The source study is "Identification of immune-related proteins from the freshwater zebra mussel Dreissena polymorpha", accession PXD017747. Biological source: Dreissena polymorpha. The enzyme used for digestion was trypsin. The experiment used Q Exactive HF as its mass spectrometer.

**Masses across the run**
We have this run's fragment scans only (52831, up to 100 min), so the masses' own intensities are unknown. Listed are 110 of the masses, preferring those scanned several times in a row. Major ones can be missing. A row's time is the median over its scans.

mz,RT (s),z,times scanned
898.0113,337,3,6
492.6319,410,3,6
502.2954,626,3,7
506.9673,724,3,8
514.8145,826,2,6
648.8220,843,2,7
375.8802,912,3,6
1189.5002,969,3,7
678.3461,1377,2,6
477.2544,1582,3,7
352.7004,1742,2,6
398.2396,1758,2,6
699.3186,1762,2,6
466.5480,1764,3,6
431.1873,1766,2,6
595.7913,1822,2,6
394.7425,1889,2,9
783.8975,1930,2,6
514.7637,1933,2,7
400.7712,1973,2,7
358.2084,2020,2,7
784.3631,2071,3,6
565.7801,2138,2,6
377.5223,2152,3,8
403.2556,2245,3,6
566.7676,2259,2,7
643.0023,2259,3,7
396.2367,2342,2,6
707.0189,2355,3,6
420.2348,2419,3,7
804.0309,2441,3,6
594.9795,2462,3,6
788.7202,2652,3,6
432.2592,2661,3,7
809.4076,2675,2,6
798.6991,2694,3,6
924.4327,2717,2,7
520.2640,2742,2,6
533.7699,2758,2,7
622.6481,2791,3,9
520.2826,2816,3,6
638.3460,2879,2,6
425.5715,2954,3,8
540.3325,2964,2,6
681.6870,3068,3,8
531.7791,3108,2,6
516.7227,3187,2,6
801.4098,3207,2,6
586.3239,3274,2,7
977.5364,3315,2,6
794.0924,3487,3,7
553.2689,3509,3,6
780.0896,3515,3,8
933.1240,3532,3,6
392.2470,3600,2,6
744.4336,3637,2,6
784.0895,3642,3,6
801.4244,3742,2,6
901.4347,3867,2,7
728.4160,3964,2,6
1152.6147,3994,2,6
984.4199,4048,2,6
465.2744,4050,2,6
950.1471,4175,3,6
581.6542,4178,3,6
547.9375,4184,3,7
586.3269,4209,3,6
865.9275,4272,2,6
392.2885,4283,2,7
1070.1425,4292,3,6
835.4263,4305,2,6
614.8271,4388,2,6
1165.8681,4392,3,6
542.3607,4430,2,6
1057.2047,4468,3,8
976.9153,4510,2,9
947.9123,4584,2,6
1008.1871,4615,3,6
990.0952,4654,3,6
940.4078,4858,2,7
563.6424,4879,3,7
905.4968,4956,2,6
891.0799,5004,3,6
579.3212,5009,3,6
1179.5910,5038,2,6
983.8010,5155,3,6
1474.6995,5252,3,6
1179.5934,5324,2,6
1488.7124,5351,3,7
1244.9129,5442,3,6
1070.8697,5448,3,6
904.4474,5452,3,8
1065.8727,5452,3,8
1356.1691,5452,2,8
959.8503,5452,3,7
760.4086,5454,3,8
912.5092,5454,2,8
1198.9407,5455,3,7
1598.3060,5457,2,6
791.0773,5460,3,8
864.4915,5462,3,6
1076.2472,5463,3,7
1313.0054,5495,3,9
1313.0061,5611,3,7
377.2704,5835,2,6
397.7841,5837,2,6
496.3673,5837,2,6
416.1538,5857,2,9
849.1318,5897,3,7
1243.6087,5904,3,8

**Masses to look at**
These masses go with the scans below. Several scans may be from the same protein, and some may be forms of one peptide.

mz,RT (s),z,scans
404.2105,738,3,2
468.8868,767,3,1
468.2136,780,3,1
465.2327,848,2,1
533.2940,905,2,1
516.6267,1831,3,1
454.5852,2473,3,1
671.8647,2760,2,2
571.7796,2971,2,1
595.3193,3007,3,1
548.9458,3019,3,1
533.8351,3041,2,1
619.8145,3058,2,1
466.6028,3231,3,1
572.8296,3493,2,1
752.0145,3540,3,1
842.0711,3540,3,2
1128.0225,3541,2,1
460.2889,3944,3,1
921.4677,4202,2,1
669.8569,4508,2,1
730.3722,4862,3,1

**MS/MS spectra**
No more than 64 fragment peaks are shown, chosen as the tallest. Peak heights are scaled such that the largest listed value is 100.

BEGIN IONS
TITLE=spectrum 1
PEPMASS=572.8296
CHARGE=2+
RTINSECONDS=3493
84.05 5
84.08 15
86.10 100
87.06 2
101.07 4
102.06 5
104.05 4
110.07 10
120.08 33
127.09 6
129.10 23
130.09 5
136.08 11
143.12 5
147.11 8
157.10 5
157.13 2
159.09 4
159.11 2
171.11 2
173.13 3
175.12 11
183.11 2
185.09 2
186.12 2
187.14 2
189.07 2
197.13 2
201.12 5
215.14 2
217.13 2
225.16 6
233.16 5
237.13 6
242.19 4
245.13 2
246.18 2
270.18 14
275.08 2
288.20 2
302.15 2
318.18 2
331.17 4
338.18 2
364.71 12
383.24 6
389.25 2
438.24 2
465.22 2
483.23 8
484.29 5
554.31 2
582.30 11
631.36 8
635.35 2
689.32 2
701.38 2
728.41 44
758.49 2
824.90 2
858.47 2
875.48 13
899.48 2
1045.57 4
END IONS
What each peak is:
147.11	y1
246.18	y2
383.24	y3
484.29	y4
631.36	y5
728.41	y6
364.71	y6^2
875.48	y7
438.24	y7^2
1045.57	y9
157.10	b2
270.18	b3
899.48	b8
130.09	y1-NH3
129.10	a2
242.19	a3
143.12	GI-CO internal
171.11	GI internal
217.13	FP-CO internal
237.13	HV internal
245.13	FP internal
318.18	GIF internal
338.18	THV internal
483.23	PFTH internal
582.30	PFTHV internal
84.08	K-NH3 immonium
86.10	L/I immonium
110.07	H immonium
120.08	F immonium
Possible identities:
1. VGIFPFTHVK | 0.99
From: Adapter molecule Crk (DPMN_008509, A0A9D4MV96)

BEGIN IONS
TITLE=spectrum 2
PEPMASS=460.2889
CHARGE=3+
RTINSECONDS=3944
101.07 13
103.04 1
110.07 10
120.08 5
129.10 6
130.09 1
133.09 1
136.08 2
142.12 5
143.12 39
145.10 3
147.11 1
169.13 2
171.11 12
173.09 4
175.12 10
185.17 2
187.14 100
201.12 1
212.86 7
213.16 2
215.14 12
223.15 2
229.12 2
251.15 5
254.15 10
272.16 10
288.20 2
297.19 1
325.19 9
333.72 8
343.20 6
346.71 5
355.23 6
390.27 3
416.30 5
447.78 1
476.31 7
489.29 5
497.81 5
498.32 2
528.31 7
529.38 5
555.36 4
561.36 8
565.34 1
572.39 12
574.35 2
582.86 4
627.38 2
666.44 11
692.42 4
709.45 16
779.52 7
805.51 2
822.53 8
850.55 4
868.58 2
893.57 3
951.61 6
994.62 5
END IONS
What each peak is: nothing assigned
Possible identities: not identified

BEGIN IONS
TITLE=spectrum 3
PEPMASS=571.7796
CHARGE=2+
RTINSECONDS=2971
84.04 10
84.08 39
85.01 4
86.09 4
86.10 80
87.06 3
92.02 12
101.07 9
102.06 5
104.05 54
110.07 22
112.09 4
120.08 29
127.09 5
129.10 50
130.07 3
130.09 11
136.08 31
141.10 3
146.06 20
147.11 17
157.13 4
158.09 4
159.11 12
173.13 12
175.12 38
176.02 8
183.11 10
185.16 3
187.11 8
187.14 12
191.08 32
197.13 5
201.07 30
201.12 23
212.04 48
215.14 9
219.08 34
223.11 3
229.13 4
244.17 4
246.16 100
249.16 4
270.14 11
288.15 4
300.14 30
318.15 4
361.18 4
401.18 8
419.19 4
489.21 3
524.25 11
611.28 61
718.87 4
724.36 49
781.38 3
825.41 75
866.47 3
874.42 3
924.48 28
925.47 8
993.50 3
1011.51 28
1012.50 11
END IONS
What each peak is:
175.12	y1
246.16	y2
361.18	y3
524.25	y4
611.28	y5
724.36	y6
825.41	y7
924.48	y8
1011.51	y9
219.08	b2
318.15	b3
419.19	b4
158.09	y1-NH3
229.13	y2-NH3
993.50	y9-H2O
201.07	b2-H2O
300.14	b3-H2O
401.18	b4-H2O
191.08	a2
159.11	SV-CO internal
173.13	VT-CO internal
183.11	VT-H2O internal
187.11	SV internal
187.14	TL-CO internal
197.13	TL-H2O internal
201.12	VT internal
215.14	TL internal
270.14	SVT-H2O internal
288.15	SVT internal
86.10	L/I immonium
104.05	M immonium
112.09	R-NH3 immonium
136.08	Y immonium
Possible identities:
1. MSVTLSYDAR | 0.99
From: 2-oxoacid dehydrogenase acyltransferase catalytic domain-containing protein (DPMN_001515, A0A9D4MHW3)

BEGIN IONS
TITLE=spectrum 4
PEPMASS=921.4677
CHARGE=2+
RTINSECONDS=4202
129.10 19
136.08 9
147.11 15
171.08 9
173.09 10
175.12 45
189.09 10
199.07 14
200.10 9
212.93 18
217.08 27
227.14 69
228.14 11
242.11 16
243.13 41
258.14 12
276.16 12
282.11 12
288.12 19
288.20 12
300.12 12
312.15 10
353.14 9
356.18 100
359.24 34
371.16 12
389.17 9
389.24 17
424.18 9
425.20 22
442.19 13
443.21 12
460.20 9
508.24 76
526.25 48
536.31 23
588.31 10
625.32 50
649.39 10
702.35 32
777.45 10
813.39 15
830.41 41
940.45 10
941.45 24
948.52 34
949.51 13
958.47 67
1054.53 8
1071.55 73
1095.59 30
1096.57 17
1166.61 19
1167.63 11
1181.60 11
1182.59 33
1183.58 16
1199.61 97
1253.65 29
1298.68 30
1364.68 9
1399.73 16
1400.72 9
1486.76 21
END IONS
What each peak is:
175.12	y1
288.20	y2
359.24	y3
588.31	y5
702.35	y6
830.41	y7
958.47	y8
1071.55	y9
1199.61	y10
1298.68	y11
1399.73	y12
1486.76	y13
227.14	b2
356.18	b3
443.21	b4
813.39	y7-NH3
940.45	y8-H2O
941.45	y8-NH3
1054.53	y9-NH3
1181.60	y10-H2O
1182.59	y10-NH3
425.20	b4-H2O
526.25	b5-H2O
625.32	b6-H2O
171.08	ST-H2O internal
189.09	ST internal
199.07	ES-H2O internal
217.08	ES internal
228.14	VQ internal
243.13	LE internal
Possible identities:
1. [Acetyl]-ALESTVQLQQNNDAIR | 0.99
From: 18 kDa Sin3-associated polypeptide (DPMN_042696, A0A9D4HX49)
Probably mixed in: ATSEAQSAFGNGALFLEK, 2+, precursor 920.96. Ions: y1 147.11, b2 173.09, y2 276.16, b4 389.17, y3 389.24, b5 460.20, y4 536.31, y5 649.39, y7 777.45, y9 948.52, y10 1095.59, y12 1253.65

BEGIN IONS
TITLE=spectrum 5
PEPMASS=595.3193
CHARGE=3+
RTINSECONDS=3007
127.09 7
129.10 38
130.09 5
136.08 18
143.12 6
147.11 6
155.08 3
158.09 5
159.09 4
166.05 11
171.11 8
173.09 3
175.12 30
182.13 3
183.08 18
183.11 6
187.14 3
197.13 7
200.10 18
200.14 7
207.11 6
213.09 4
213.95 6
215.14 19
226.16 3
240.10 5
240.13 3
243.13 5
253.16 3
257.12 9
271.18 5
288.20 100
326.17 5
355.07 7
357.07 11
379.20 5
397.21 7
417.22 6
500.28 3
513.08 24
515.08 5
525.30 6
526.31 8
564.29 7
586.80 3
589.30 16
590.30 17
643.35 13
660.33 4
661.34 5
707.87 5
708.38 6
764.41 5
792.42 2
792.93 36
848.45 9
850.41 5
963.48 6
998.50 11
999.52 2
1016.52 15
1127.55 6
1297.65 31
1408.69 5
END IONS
What each peak is:
175.12	y1
288.20	y2
500.28	y4
1016.52	y9
643.35	y11^2
707.87	y12^2
764.41	y13^2
792.93	y14^2
200.10	b2
257.12	b3
158.09	y1-NH3
271.18	y2-NH3
998.50	y9-H2O
183.08	b2-NH3
240.10	b3-NH3
127.09	PG-CO internal
143.12	GL-CO internal
155.08	PG internal
171.11	GL internal
213.09	PD internal
215.14	LE-CO internal
243.13	LE internal
326.17	PDI internal
397.21	APDI internal
136.08	Y immonium
708.38	y12^2 iso1
Possible identities:
1. AQGLELRPGYQAPDIR | 0.99
From: Wiskott-Aldrich syndrome protein family member (DPMN_050697, A0A9D4HNB3)

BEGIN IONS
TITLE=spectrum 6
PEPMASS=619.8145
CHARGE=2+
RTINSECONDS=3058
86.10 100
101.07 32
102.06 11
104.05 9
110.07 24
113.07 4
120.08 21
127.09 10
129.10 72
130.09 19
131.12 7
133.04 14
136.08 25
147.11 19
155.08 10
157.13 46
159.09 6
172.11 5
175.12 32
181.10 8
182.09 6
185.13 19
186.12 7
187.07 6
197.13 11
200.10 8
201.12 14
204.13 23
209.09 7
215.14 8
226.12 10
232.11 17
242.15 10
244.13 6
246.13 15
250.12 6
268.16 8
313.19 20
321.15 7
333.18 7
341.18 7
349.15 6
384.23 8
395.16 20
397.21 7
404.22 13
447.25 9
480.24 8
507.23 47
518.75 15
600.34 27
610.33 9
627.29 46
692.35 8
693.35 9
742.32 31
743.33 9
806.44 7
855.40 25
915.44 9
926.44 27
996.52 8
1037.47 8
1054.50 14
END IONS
What each peak is:
175.12	y1
627.29	y5
742.32	y6
855.40	y7
926.44	y8
1054.50	y9
185.13	b2
313.19	b3
384.23	b4
321.15	y2-NH3
1037.47	y9-NH3
518.75	y9-H2O^2
157.13	a2
172.11	QA-CO internal
200.10	QA internal
242.15	IQ internal
86.10	L/I immonium
101.07	Q immonium
104.05	M immonium
136.08	Y immonium
Possible identities:
1. AIQALDGTMYR | 0.99
From: RRM domain-containing protein (DPMN_147546, A0A9D4J3G7)

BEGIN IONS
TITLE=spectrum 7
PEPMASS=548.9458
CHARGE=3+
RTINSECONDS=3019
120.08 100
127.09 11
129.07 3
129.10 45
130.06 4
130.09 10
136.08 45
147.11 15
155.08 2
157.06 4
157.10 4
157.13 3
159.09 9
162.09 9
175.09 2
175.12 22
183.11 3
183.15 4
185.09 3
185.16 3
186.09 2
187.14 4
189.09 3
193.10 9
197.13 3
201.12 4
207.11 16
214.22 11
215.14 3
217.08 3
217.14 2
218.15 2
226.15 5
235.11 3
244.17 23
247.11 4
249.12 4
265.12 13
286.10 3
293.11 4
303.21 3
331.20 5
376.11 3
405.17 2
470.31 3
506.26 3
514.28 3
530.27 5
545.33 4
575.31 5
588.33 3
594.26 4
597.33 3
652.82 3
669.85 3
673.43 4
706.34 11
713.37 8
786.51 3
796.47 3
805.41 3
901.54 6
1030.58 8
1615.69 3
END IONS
What each peak is:
147.11	y1
244.17	y2
331.20	y3
545.33	y5
673.43	y6
786.51	y7
901.54	y8
1030.58	y9
597.33	y10^2
235.11	b2
129.10	y1-H2O
130.09	y1-NH3
226.15	y2-H2O
157.10	y3-H2O^2
588.33	y10-H2O^2
207.11	a2
183.11	LS-H2O internal
185.09	SP internal
187.14	TL-CO internal
197.13	TL-H2O internal
201.12	LS internal
215.14	TL internal
265.12	EY-CO internal
293.11	EY internal
120.08	F immonium
136.08	Y immonium
Possible identities:
1. FSSEYEDLKTLSPK isolated at M+1 | 0.99
From: protein-tyrosine-phosphatase (DPMN_013076, A0A9D4N782)

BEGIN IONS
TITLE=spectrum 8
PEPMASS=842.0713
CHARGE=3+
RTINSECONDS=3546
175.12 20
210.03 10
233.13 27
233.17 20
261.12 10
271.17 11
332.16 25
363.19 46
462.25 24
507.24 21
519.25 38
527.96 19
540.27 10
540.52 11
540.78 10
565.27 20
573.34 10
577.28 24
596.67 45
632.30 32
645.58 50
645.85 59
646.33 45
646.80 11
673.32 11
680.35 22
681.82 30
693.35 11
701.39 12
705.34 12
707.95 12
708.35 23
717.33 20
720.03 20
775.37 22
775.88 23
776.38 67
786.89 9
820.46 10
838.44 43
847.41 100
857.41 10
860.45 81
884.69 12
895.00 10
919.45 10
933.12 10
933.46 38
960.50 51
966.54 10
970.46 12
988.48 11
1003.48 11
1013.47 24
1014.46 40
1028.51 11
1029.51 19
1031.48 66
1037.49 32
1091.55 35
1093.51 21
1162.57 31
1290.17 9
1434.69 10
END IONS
What each peak is:
363.19	y3
462.25	y4
577.28	y5
705.34	y6
776.38	y7
847.41	y8
960.50	y9
1091.55	y10
1162.57	y11
271.17	b2
857.41	b7
1031.48	b9
681.82	b12^2
717.33	b13^2
1013.47	b9-H2O
1014.46	b9-NH3
507.24	b9-H2O^2
673.32	b12-NH3^2
1003.48	a9
332.16	PYA internal
Possible identities:
1. VK[Carbamyl]ADRDESSPYAAMLAAQDVSEK | 0.90
From: 40S ribosomal protein S14 (DPMN_035459, A0A9D4MAL8)

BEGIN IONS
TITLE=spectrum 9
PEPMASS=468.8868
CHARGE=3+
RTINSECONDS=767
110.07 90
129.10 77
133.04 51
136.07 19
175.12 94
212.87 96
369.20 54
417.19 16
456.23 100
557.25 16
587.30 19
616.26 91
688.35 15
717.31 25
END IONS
What each peak is:
175.12	y1
369.20	y3
456.23	y4
616.26	y5
717.31	y6
417.19	b3
587.30	b5
688.35	b6
110.07	H immonium
133.04	C(cam) immonium
Possible identities:
1. MREIGTTC[Carbamidomethyl]SGHR | 0.99
From: 18 kDa Sin3-associated polypeptide (DPMN_042696, A0A9D4HX49)

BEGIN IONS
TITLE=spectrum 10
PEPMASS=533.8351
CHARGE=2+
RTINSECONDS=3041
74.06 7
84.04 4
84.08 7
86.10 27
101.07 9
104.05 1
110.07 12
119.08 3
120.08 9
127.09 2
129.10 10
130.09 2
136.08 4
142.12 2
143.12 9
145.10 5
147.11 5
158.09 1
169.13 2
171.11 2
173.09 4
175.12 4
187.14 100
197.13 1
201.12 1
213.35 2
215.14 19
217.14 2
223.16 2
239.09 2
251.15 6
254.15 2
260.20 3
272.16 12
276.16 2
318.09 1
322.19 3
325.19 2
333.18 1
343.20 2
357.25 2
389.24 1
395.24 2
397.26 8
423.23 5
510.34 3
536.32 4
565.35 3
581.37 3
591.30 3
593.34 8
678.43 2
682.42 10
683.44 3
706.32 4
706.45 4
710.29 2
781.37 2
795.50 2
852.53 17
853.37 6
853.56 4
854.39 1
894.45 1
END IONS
What each peak is:
147.11	y1
260.20	y2
397.26	y3
510.34	y4
581.37	y5
682.42	y6
795.50	y7
852.53	y8
215.14	b2
272.16	b3
129.10	y1-H2O
130.09	y1-NH3
197.13	b2-H2O
254.15	b3-H2O
74.06	a1
187.14	a2
143.12	LG-CO internal
145.10	TA-CO internal
171.11	LG internal
173.09	TA internal
223.16	LH-CO internal
251.15	LH internal
322.19	ALH internal
343.20	GITA internal
423.23	TALH internal
84.08	K-NH3 immonium
86.10	L/I immonium
110.07	H immonium
Possible identities:
1. TLGITALHIK | 0.99
From: 40S ribosomal protein S14 (DPMN_035459, A0A9D4MAL8)

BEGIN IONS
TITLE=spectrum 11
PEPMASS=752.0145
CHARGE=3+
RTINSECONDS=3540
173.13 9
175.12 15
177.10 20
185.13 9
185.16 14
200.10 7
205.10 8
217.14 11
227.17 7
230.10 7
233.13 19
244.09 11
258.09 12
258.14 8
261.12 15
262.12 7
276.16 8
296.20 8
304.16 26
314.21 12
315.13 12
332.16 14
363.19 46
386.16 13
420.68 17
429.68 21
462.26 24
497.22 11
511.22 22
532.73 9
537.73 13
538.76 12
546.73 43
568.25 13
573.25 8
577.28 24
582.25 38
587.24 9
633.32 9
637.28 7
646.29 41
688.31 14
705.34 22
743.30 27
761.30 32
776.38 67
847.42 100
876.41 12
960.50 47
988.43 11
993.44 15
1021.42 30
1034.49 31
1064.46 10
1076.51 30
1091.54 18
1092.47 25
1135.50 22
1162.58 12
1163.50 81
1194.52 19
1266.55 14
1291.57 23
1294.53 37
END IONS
Compared with scan 8, this peptide measures about 270.17 Da lighter. The peaks in common include that scan's y4, y5, y6, y7, y8, y9, y10 and y11. Moved by the same mass, divided by the ion's charge: that scan's b7 to 587.24 (b5 here), b9 to 761.30 (b7 here), b12^2 to 546.73 (b10^2 here), b13^2 to 582.25 (b11^2 here).
What each peak is:
276.16	y2
363.19	y3
462.26	y4
577.28	y5
705.34	y6
776.38	y7
847.42	y8
960.50	y9
1091.54	y10
1162.58	y11
1034.49	y19^2
587.24	b5
761.30	b7
429.68	b8^2
1021.42	b9
511.22	b9^2
1092.47	b10
546.73	b10^2
1163.50	b11
582.25	b11^2
1294.53	b12
258.14	y2-H2O
688.31	y6-NH3
743.30	b7-H2O
420.68	b8-H2O^2
537.73	b10-H2O^2
573.25	b11-H2O^2
1064.46	a10
1135.50	a11
1266.55	a12
185.13	LA internal
200.10	AQ internal
233.13	PY-CO internal
244.09	QD internal
261.12	PY internal
315.13	AQD internal
332.16	PYA internal
386.16	AAQD internal
Possible identities:
1. ADRDESSPYAAMLAAQDVSEK | 0.99
From: 40S ribosomal protein S14 (DPMN_035459, A0A9D4MAL8)

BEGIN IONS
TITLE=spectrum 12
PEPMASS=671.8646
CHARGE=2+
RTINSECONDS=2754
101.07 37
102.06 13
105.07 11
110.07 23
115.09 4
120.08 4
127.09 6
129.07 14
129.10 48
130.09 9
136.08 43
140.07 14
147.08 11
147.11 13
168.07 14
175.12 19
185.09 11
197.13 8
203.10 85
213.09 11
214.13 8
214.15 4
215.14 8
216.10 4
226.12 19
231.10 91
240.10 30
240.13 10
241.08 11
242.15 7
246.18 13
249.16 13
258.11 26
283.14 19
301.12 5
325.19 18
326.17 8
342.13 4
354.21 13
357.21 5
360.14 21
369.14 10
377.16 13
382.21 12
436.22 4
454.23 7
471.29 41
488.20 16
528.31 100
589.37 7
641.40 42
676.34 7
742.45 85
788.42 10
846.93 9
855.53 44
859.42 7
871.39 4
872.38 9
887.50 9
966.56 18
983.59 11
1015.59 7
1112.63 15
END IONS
What each peak is:
147.11	y1
246.18	y2
471.29	y4
528.31	y5
641.40	y6
742.45	y7
855.53	y8
983.59	y9
1112.63	y10
231.10	b2
360.14	b3
488.20	b4
129.10	y1-H2O
130.09	y1-NH3
357.21	y3-NH3
966.56	y9-NH3
213.09	b2-H2O
342.13	b3-H2O
203.10	a2
197.13	IT-H2O internal
214.15	QI-CO internal
215.14	IT internal
226.12	PQ internal
240.10	EQ-H2O internal
242.15	QI internal
258.11	EQ internal
283.14	GPQ internal
325.19	PQV internal
382.21	GPQV internal
101.07	Q immonium
102.06	E immonium
Possible identities:
1. TEEQITLGPQVK | 0.99
From: 40S ribosomal protein S14 (DPMN_035459, A0A9D4MAL8)

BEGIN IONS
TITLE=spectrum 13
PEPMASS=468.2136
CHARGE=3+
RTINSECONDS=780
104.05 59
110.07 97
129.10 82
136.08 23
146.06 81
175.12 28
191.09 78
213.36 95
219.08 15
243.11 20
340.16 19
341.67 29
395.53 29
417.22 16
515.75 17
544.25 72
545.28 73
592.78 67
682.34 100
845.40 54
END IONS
What each peak is:
175.12	y1
417.22	y3
545.28	y4
682.34	y5
341.67	y5^2
845.40	y6
515.75	y8^2
544.25	y9^2
592.78	y10^2
219.08	b2
191.09	a2
243.11	QN internal
340.16	PGGQ internal
104.05	M immonium
110.07	H immonium
136.08	Y immonium
Possible identities:
1. MSPGGQYHQNQR | 0.99
From: Wiskott-Aldrich syndrome protein family member (DPMN_050697, A0A9D4HNB3)

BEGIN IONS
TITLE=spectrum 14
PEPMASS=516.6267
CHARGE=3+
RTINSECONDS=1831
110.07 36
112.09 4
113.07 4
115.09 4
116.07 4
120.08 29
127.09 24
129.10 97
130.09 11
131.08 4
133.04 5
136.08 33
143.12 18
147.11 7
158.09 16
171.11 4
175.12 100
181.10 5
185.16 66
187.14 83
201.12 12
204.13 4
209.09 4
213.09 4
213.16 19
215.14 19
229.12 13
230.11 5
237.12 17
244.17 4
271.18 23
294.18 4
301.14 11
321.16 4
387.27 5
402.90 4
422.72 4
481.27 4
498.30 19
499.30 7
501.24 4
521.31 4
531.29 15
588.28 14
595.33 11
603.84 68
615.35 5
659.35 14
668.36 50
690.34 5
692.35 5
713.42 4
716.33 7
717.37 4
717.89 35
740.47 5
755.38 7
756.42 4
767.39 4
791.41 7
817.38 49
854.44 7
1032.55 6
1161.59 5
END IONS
What each peak is:
175.12	y1
531.29	y5
755.38	y7
854.44	y8
603.84	y11^2
717.89	y13^2
213.16	b2
158.09	y1-NH3
659.35	y12-H2O^2
185.16	a2
201.12	VE-CO internal
229.12	VE internal
110.07	H immonium
112.09	R-NH3 immonium
Possible identities:
1. IVEPVRVSHGAIDR | 0.98
From: Wiskott-Aldrich syndrome protein family member (DPMN_050697, A0A9D4HNB3)

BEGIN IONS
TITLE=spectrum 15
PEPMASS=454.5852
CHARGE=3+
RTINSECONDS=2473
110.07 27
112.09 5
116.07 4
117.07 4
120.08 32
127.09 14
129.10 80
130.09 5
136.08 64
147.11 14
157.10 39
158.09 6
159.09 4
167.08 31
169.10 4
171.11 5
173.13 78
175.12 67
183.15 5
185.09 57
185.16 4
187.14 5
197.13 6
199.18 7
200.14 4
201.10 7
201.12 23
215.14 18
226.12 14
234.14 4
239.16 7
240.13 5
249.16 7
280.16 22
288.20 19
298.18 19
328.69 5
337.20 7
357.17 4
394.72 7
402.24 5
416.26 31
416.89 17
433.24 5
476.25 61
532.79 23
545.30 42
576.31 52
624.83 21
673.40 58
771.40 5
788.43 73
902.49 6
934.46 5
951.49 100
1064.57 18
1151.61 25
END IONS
What each peak is:
175.12	y1
288.20	y2
416.26	y3
545.30	y4
673.40	y5
337.20	y5^2
788.43	y6
394.72	y6^2
951.49	y7
476.25	y7^2
1064.57	y8
532.79	y8^2
1151.61	y9
576.31	y9^2
624.83	y10^2
416.89	y10^3
298.18	b3
158.09	y1-NH3
328.69	y5-NH3^2
771.40	y6-NH3
934.46	y7-NH3
280.16	b3-H2O
183.15	a2
157.10	PS-CO internal
167.08	PS-H2O internal
173.13	SI-CO internal
185.09	PS internal
201.12	SI internal
112.09	R-NH3 immonium
136.08	Y immonium
Possible identities:
1. IPSIYDKEQLR | 0.99
From: Adapter molecule Crk (DPMN_008509, A0A9D4MV96)

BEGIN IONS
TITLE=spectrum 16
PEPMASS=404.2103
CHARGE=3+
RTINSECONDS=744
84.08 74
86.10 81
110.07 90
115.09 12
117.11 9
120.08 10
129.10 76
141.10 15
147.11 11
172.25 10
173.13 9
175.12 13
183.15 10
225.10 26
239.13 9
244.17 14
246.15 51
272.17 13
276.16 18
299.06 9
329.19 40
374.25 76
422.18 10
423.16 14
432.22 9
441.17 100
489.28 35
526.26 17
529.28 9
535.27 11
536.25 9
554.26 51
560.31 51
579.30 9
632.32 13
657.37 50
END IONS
What each peak is:
147.11	y1
374.25	y3
489.28	y4
560.31	y5
657.37	y6
329.19	y6^2
225.10	b2
441.17	b4
554.26	b5
129.10	y1-H2O
423.16	b4-H2O
536.25	b5-H2O
526.26	a5
84.08	K-NH3 immonium
86.10	L/I immonium
110.07	H immonium
Possible identities:
1. HSTDLPADARK | 0.99
From: Wiskott-Aldrich syndrome protein family member (DPMN_050697, A0A9D4HNB3)

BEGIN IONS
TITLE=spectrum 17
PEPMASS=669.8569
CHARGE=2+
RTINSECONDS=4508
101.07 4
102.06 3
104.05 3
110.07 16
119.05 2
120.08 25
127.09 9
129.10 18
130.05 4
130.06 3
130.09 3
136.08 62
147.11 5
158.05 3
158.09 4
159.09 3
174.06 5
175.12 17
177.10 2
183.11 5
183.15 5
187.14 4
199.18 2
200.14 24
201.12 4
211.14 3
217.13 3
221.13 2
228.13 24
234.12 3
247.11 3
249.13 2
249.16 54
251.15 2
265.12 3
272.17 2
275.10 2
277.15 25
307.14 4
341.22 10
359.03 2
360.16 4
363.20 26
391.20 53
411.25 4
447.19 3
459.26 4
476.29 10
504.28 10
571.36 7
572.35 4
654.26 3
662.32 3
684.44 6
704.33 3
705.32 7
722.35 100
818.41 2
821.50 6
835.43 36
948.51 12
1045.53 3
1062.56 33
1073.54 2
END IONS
What each peak is:
175.12	y1
363.20	y3
722.35	y6
835.43	y7
948.51	y8
1062.56	y9
277.15	b2
391.20	b3
504.28	b4
158.09	y1-NH3
704.33	y6-H2O
705.32	y6-NH3
818.41	y7-NH3
1045.53	b9-H2O
249.16	a2
476.29	a4
183.15	IP-CO internal
200.14	IN-CO internal
211.14	IP internal
228.13	IN internal
341.22	INI internal
360.16	PFD internal
447.19	PFDS internal
120.08	F immonium
136.08	Y immonium
Possible identities:
1. YINIIPFDSTR | 0.99
From: protein-tyrosine-phosphatase (DPMN_013076, A0A9D4N782)

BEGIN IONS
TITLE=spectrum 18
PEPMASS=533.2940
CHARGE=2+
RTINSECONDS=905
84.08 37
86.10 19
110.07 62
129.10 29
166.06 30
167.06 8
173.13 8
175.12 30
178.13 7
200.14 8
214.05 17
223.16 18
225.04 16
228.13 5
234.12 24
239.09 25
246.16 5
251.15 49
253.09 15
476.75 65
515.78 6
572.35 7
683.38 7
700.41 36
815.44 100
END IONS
What each peak is:
175.12	y1
246.16	y2
572.35	y5
700.41	y6
815.44	y7
476.75	y8^2
251.15	b2
683.38	y6-NH3
223.16	a2
200.14	QV-CO internal
228.13	QV internal
253.09	HD internal
86.10	L/I immonium
110.07	H immonium
Possible identities:
1. LHDQQVVAR | 0.99
From: Wiskott-Aldrich syndrome protein family member (DPMN_050697, A0A9D4HNB3)

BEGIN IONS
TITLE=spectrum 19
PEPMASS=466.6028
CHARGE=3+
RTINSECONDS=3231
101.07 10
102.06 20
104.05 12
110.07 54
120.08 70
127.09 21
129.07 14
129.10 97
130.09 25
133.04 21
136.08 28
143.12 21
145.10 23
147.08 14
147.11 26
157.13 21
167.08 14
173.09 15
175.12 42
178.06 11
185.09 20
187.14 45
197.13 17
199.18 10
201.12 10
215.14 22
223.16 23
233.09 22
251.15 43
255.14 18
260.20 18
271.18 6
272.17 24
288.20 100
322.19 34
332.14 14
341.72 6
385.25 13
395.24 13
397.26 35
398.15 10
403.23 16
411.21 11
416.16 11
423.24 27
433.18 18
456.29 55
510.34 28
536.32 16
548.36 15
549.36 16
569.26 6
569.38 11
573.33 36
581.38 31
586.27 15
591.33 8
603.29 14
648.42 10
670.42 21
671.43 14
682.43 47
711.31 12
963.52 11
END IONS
Against scan 10, this peptide measures about 331.13 Da heavier. The peaks in common include scan 10's y1, y2, y3, y4, y5 and y6. Shifted by that mass: scan 10's b3 to 603.29 (b5 here).
What each peak is:
147.11	y1
260.20	y2
397.26	y3
510.34	y4
581.38	y5
682.43	y6
341.72	y6^2
332.14	b2
433.18	b3
603.29	b5
129.10	y1-H2O
130.09	y1-NH3
416.16	b3-NH3
586.27	b5-NH3
133.04	a1
322.19	ALH internal
423.24	TALH internal
110.07	H immonium
Possible identities:
1. C[Carbamidomethyl]K[Carbamyl]TLGITALHIK | 0.80
2. [Carbamyl]-C[Carbamidomethyl]KTLGITALHIK | 0.10
Localization is not certain.
From: 40S ribosomal protein S14 (DPMN_035459, A0A9D4MAL8)

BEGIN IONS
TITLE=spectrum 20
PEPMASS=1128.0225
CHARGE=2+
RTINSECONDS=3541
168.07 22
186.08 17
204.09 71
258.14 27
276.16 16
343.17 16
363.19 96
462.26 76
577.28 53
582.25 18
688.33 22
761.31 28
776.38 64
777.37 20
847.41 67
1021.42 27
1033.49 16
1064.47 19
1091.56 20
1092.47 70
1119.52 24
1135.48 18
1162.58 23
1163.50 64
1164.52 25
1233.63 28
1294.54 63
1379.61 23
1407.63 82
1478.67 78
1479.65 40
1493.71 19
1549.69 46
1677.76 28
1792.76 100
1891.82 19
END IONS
What each peak is:
276.16	y2
363.19	y3
462.26	y4
577.28	y5
776.38	y7
847.41	y8
1091.56	y10
1162.58	y11
1233.63	y12
1493.71	y14
343.17	b3
761.31	b7
1021.42	b9
1092.47	b10
1163.50	b11
582.25	b11^2
1294.54	b12
1407.63	b13
1478.67	b14
1549.69	b15
1677.76	b16
1792.76	b17
1891.82	b18
258.14	y2-H2O
1064.47	a10
Possible identities:
1. ADRDESSPYAAMLAAQDVSEK isolated at M+1 | 0.99
From: 40S ribosomal protein S14 (DPMN_035459, A0A9D4MAL8)

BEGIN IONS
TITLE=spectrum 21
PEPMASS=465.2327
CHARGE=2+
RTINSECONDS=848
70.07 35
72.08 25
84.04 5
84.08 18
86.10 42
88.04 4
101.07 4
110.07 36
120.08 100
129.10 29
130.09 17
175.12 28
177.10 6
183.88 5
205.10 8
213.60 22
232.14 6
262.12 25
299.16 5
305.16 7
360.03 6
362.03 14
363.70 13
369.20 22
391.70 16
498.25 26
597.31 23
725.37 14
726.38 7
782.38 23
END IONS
What each peak is:
175.12	y1
232.14	y2
369.20	y3
498.25	y4
597.31	y5
299.16	y5^2
725.37	y7
782.38	y8
391.70	y8^2
205.10	b2
262.12	b3
177.10	a2
72.08	V immonium
84.04	E-H2O immonium
110.07	H immonium
120.08	F immonium
Possible identities:
1. FGGAVEHGR | 0.99
From: 2-oxo-4-hydroxy-4-carboxy-5-ureidoimidazoline decarboxylase (DPMN_123079, A0A9D4JR63)

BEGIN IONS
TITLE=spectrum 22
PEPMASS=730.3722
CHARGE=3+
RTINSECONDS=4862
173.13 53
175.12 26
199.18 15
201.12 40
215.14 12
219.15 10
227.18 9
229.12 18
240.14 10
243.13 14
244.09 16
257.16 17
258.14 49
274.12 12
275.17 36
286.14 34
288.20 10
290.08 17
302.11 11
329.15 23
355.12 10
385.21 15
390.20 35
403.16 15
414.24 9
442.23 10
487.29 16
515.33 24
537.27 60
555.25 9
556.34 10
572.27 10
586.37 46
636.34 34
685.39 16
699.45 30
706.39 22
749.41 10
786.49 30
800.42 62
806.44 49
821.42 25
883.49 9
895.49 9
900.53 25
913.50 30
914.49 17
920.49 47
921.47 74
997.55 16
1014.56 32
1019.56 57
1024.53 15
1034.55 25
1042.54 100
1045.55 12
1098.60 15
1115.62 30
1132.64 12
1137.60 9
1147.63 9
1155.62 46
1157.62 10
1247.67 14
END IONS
What each peak is:
175.12	y1
288.20	y2
515.33	y4
586.37	y5
699.45	y6
786.49	y7
900.53	y8
1014.56	y9
1115.62	y10
201.12	b2
572.27	b5
883.49	y8-NH3
997.55	y9-NH3
1098.60	y10-NH3
800.42	y14-NH3^2
921.47	y16-H2O^2
173.13	a2
199.18	II-CO internal
215.14	EL-CO internal
227.18	II internal
243.13	EL internal
244.09	NE internal
290.08	EC[Carbamidomethyl] internal
403.16	LEC[Carbamidomethyl] internal
Possible identities:
1. SIQNELEC[Carbamidomethyl]VTNNSLANIIR isolated at M+1 | 0.98
From: Wiskott-Aldrich syndrome protein family member (DPMN_050697, A0A9D4HNB3)

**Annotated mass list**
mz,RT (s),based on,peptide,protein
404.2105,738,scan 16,HSTDLPADARK,Wiskott-Aldrich syndrome protein family member (A0A9D4HNB3)
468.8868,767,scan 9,MREIGTTC[Carbamidomethyl]SGHR,18 kDa Sin3-associated polypeptide (A0A9D4HX49)
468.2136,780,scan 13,MSPGGQYHQNQR,Wiskott-Aldrich syndrome protein family member (A0A9D4HNB3)
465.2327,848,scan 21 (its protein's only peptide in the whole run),FGGAVEHGR,2-oxo-4-hydroxy-4-carboxy-5-ureidoimidazoline decarboxylase (A0A9D4JR63) (rests on one peptide)
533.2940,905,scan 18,LHDQQVVAR,Wiskott-Aldrich syndrome protein family member (A0A9D4HNB3)
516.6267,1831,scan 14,IVEPVRVSHGAIDR,Wiskott-Aldrich syndrome protein family member (A0A9D4HNB3)
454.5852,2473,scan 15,IPSIYDKEQLR,Adapter molecule Crk (A0A9D4MV96)
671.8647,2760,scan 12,TEEQITLGPQVK,40S ribosomal protein S14 (A0A9D4MAL8)
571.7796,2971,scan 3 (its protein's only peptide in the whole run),MSVTLSYDAR,2-oxoacid dehydrogenase acyltransferase catalytic domain-containing protein (A0A9D4MHW3) (rests on one peptide)
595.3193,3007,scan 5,AQGLELRPGYQAPDIR,Wiskott-Aldrich syndrome protein family member (A0A9D4HNB3)
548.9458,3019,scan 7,FSSEYEDLKTLSPK isolated at M+1,protein-tyrosine-phosphatase (A0A9D4N782)
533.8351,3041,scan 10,TLGITALHIK,40S ribosomal protein S14 (A0A9D4MAL8)
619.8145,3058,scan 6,AIQALDGTMYR,RRM domain-containing protein (A0A9D4J3G7)
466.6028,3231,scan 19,C[Carbamidomethyl]K[Carbamyl]TLGITALHIK (site uncertain),40S ribosomal protein S14 (A0A9D4MAL8)
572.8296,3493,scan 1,VGIFPFTHVK,Adapter molecule Crk (A0A9D4MV96)
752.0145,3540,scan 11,ADRDESSPYAAMLAAQDVSEK,40S ribosomal protein S14 (A0A9D4MAL8)
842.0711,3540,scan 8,VK[Carbamyl]ADRDESSPYAAMLAAQDVSEK,40S ribosomal protein S14 (A0A9D4MAL8)
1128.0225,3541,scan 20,ADRDESSPYAAMLAAQDVSEK isolated at M+1,40S ribosomal protein S14 (A0A9D4MAL8)
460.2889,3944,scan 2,unknown,-
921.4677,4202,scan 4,[Acetyl]-ALESTVQLQQNNDAIR,18 kDa Sin3-associated polypeptide (A0A9D4HX49)
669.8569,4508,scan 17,YINIIPFDSTR,protein-tyrosine-phosphatase (A0A9D4N782)
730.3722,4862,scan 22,SIQNELEC[Carbamidomethyl]VTNNSLANIIR isolated at M+1,Wiskott-Aldrich syndrome protein family member (A0A9D4HNB3)

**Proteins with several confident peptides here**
- Scans 1 and 15: 2 peptides of Adapter molecule Crk (DPMN_008509, A0A9D4MV96). These scans cover residues 204-214 and 240-249 of its 255 residues.
- Scans 4 and 9: 2 peptides of 18 kDa Sin3-associated polypeptide (DPMN_042696, A0A9D4HX49). These scans cover residues 2-17 and 107-118 of its 164 residues.
- Scans 5, 13, 14, 16, 18 and 22: 6 peptides of Wiskott-Aldrich syndrome protein family member (DPMN_050697, A0A9D4HNB3). These scans cover residues 7-39, 106-114, 210-225, 239-249 and 430-441 of its 611 residues.
- Scans 7 and 17: 2 peptides of protein-tyrosine-phosphatase (DPMN_013076, A0A9D4N782). These scans cover residues 505-518 and 535-545 of its 811 residues.
- Scans 8, 10, 11, 12, 19 and 20: 5 peptides of 40S ribosomal protein S14 (DPMN_035459, A0A9D4MAL8). These scans cover residues 48-59 and 99-133 of its 188 residues.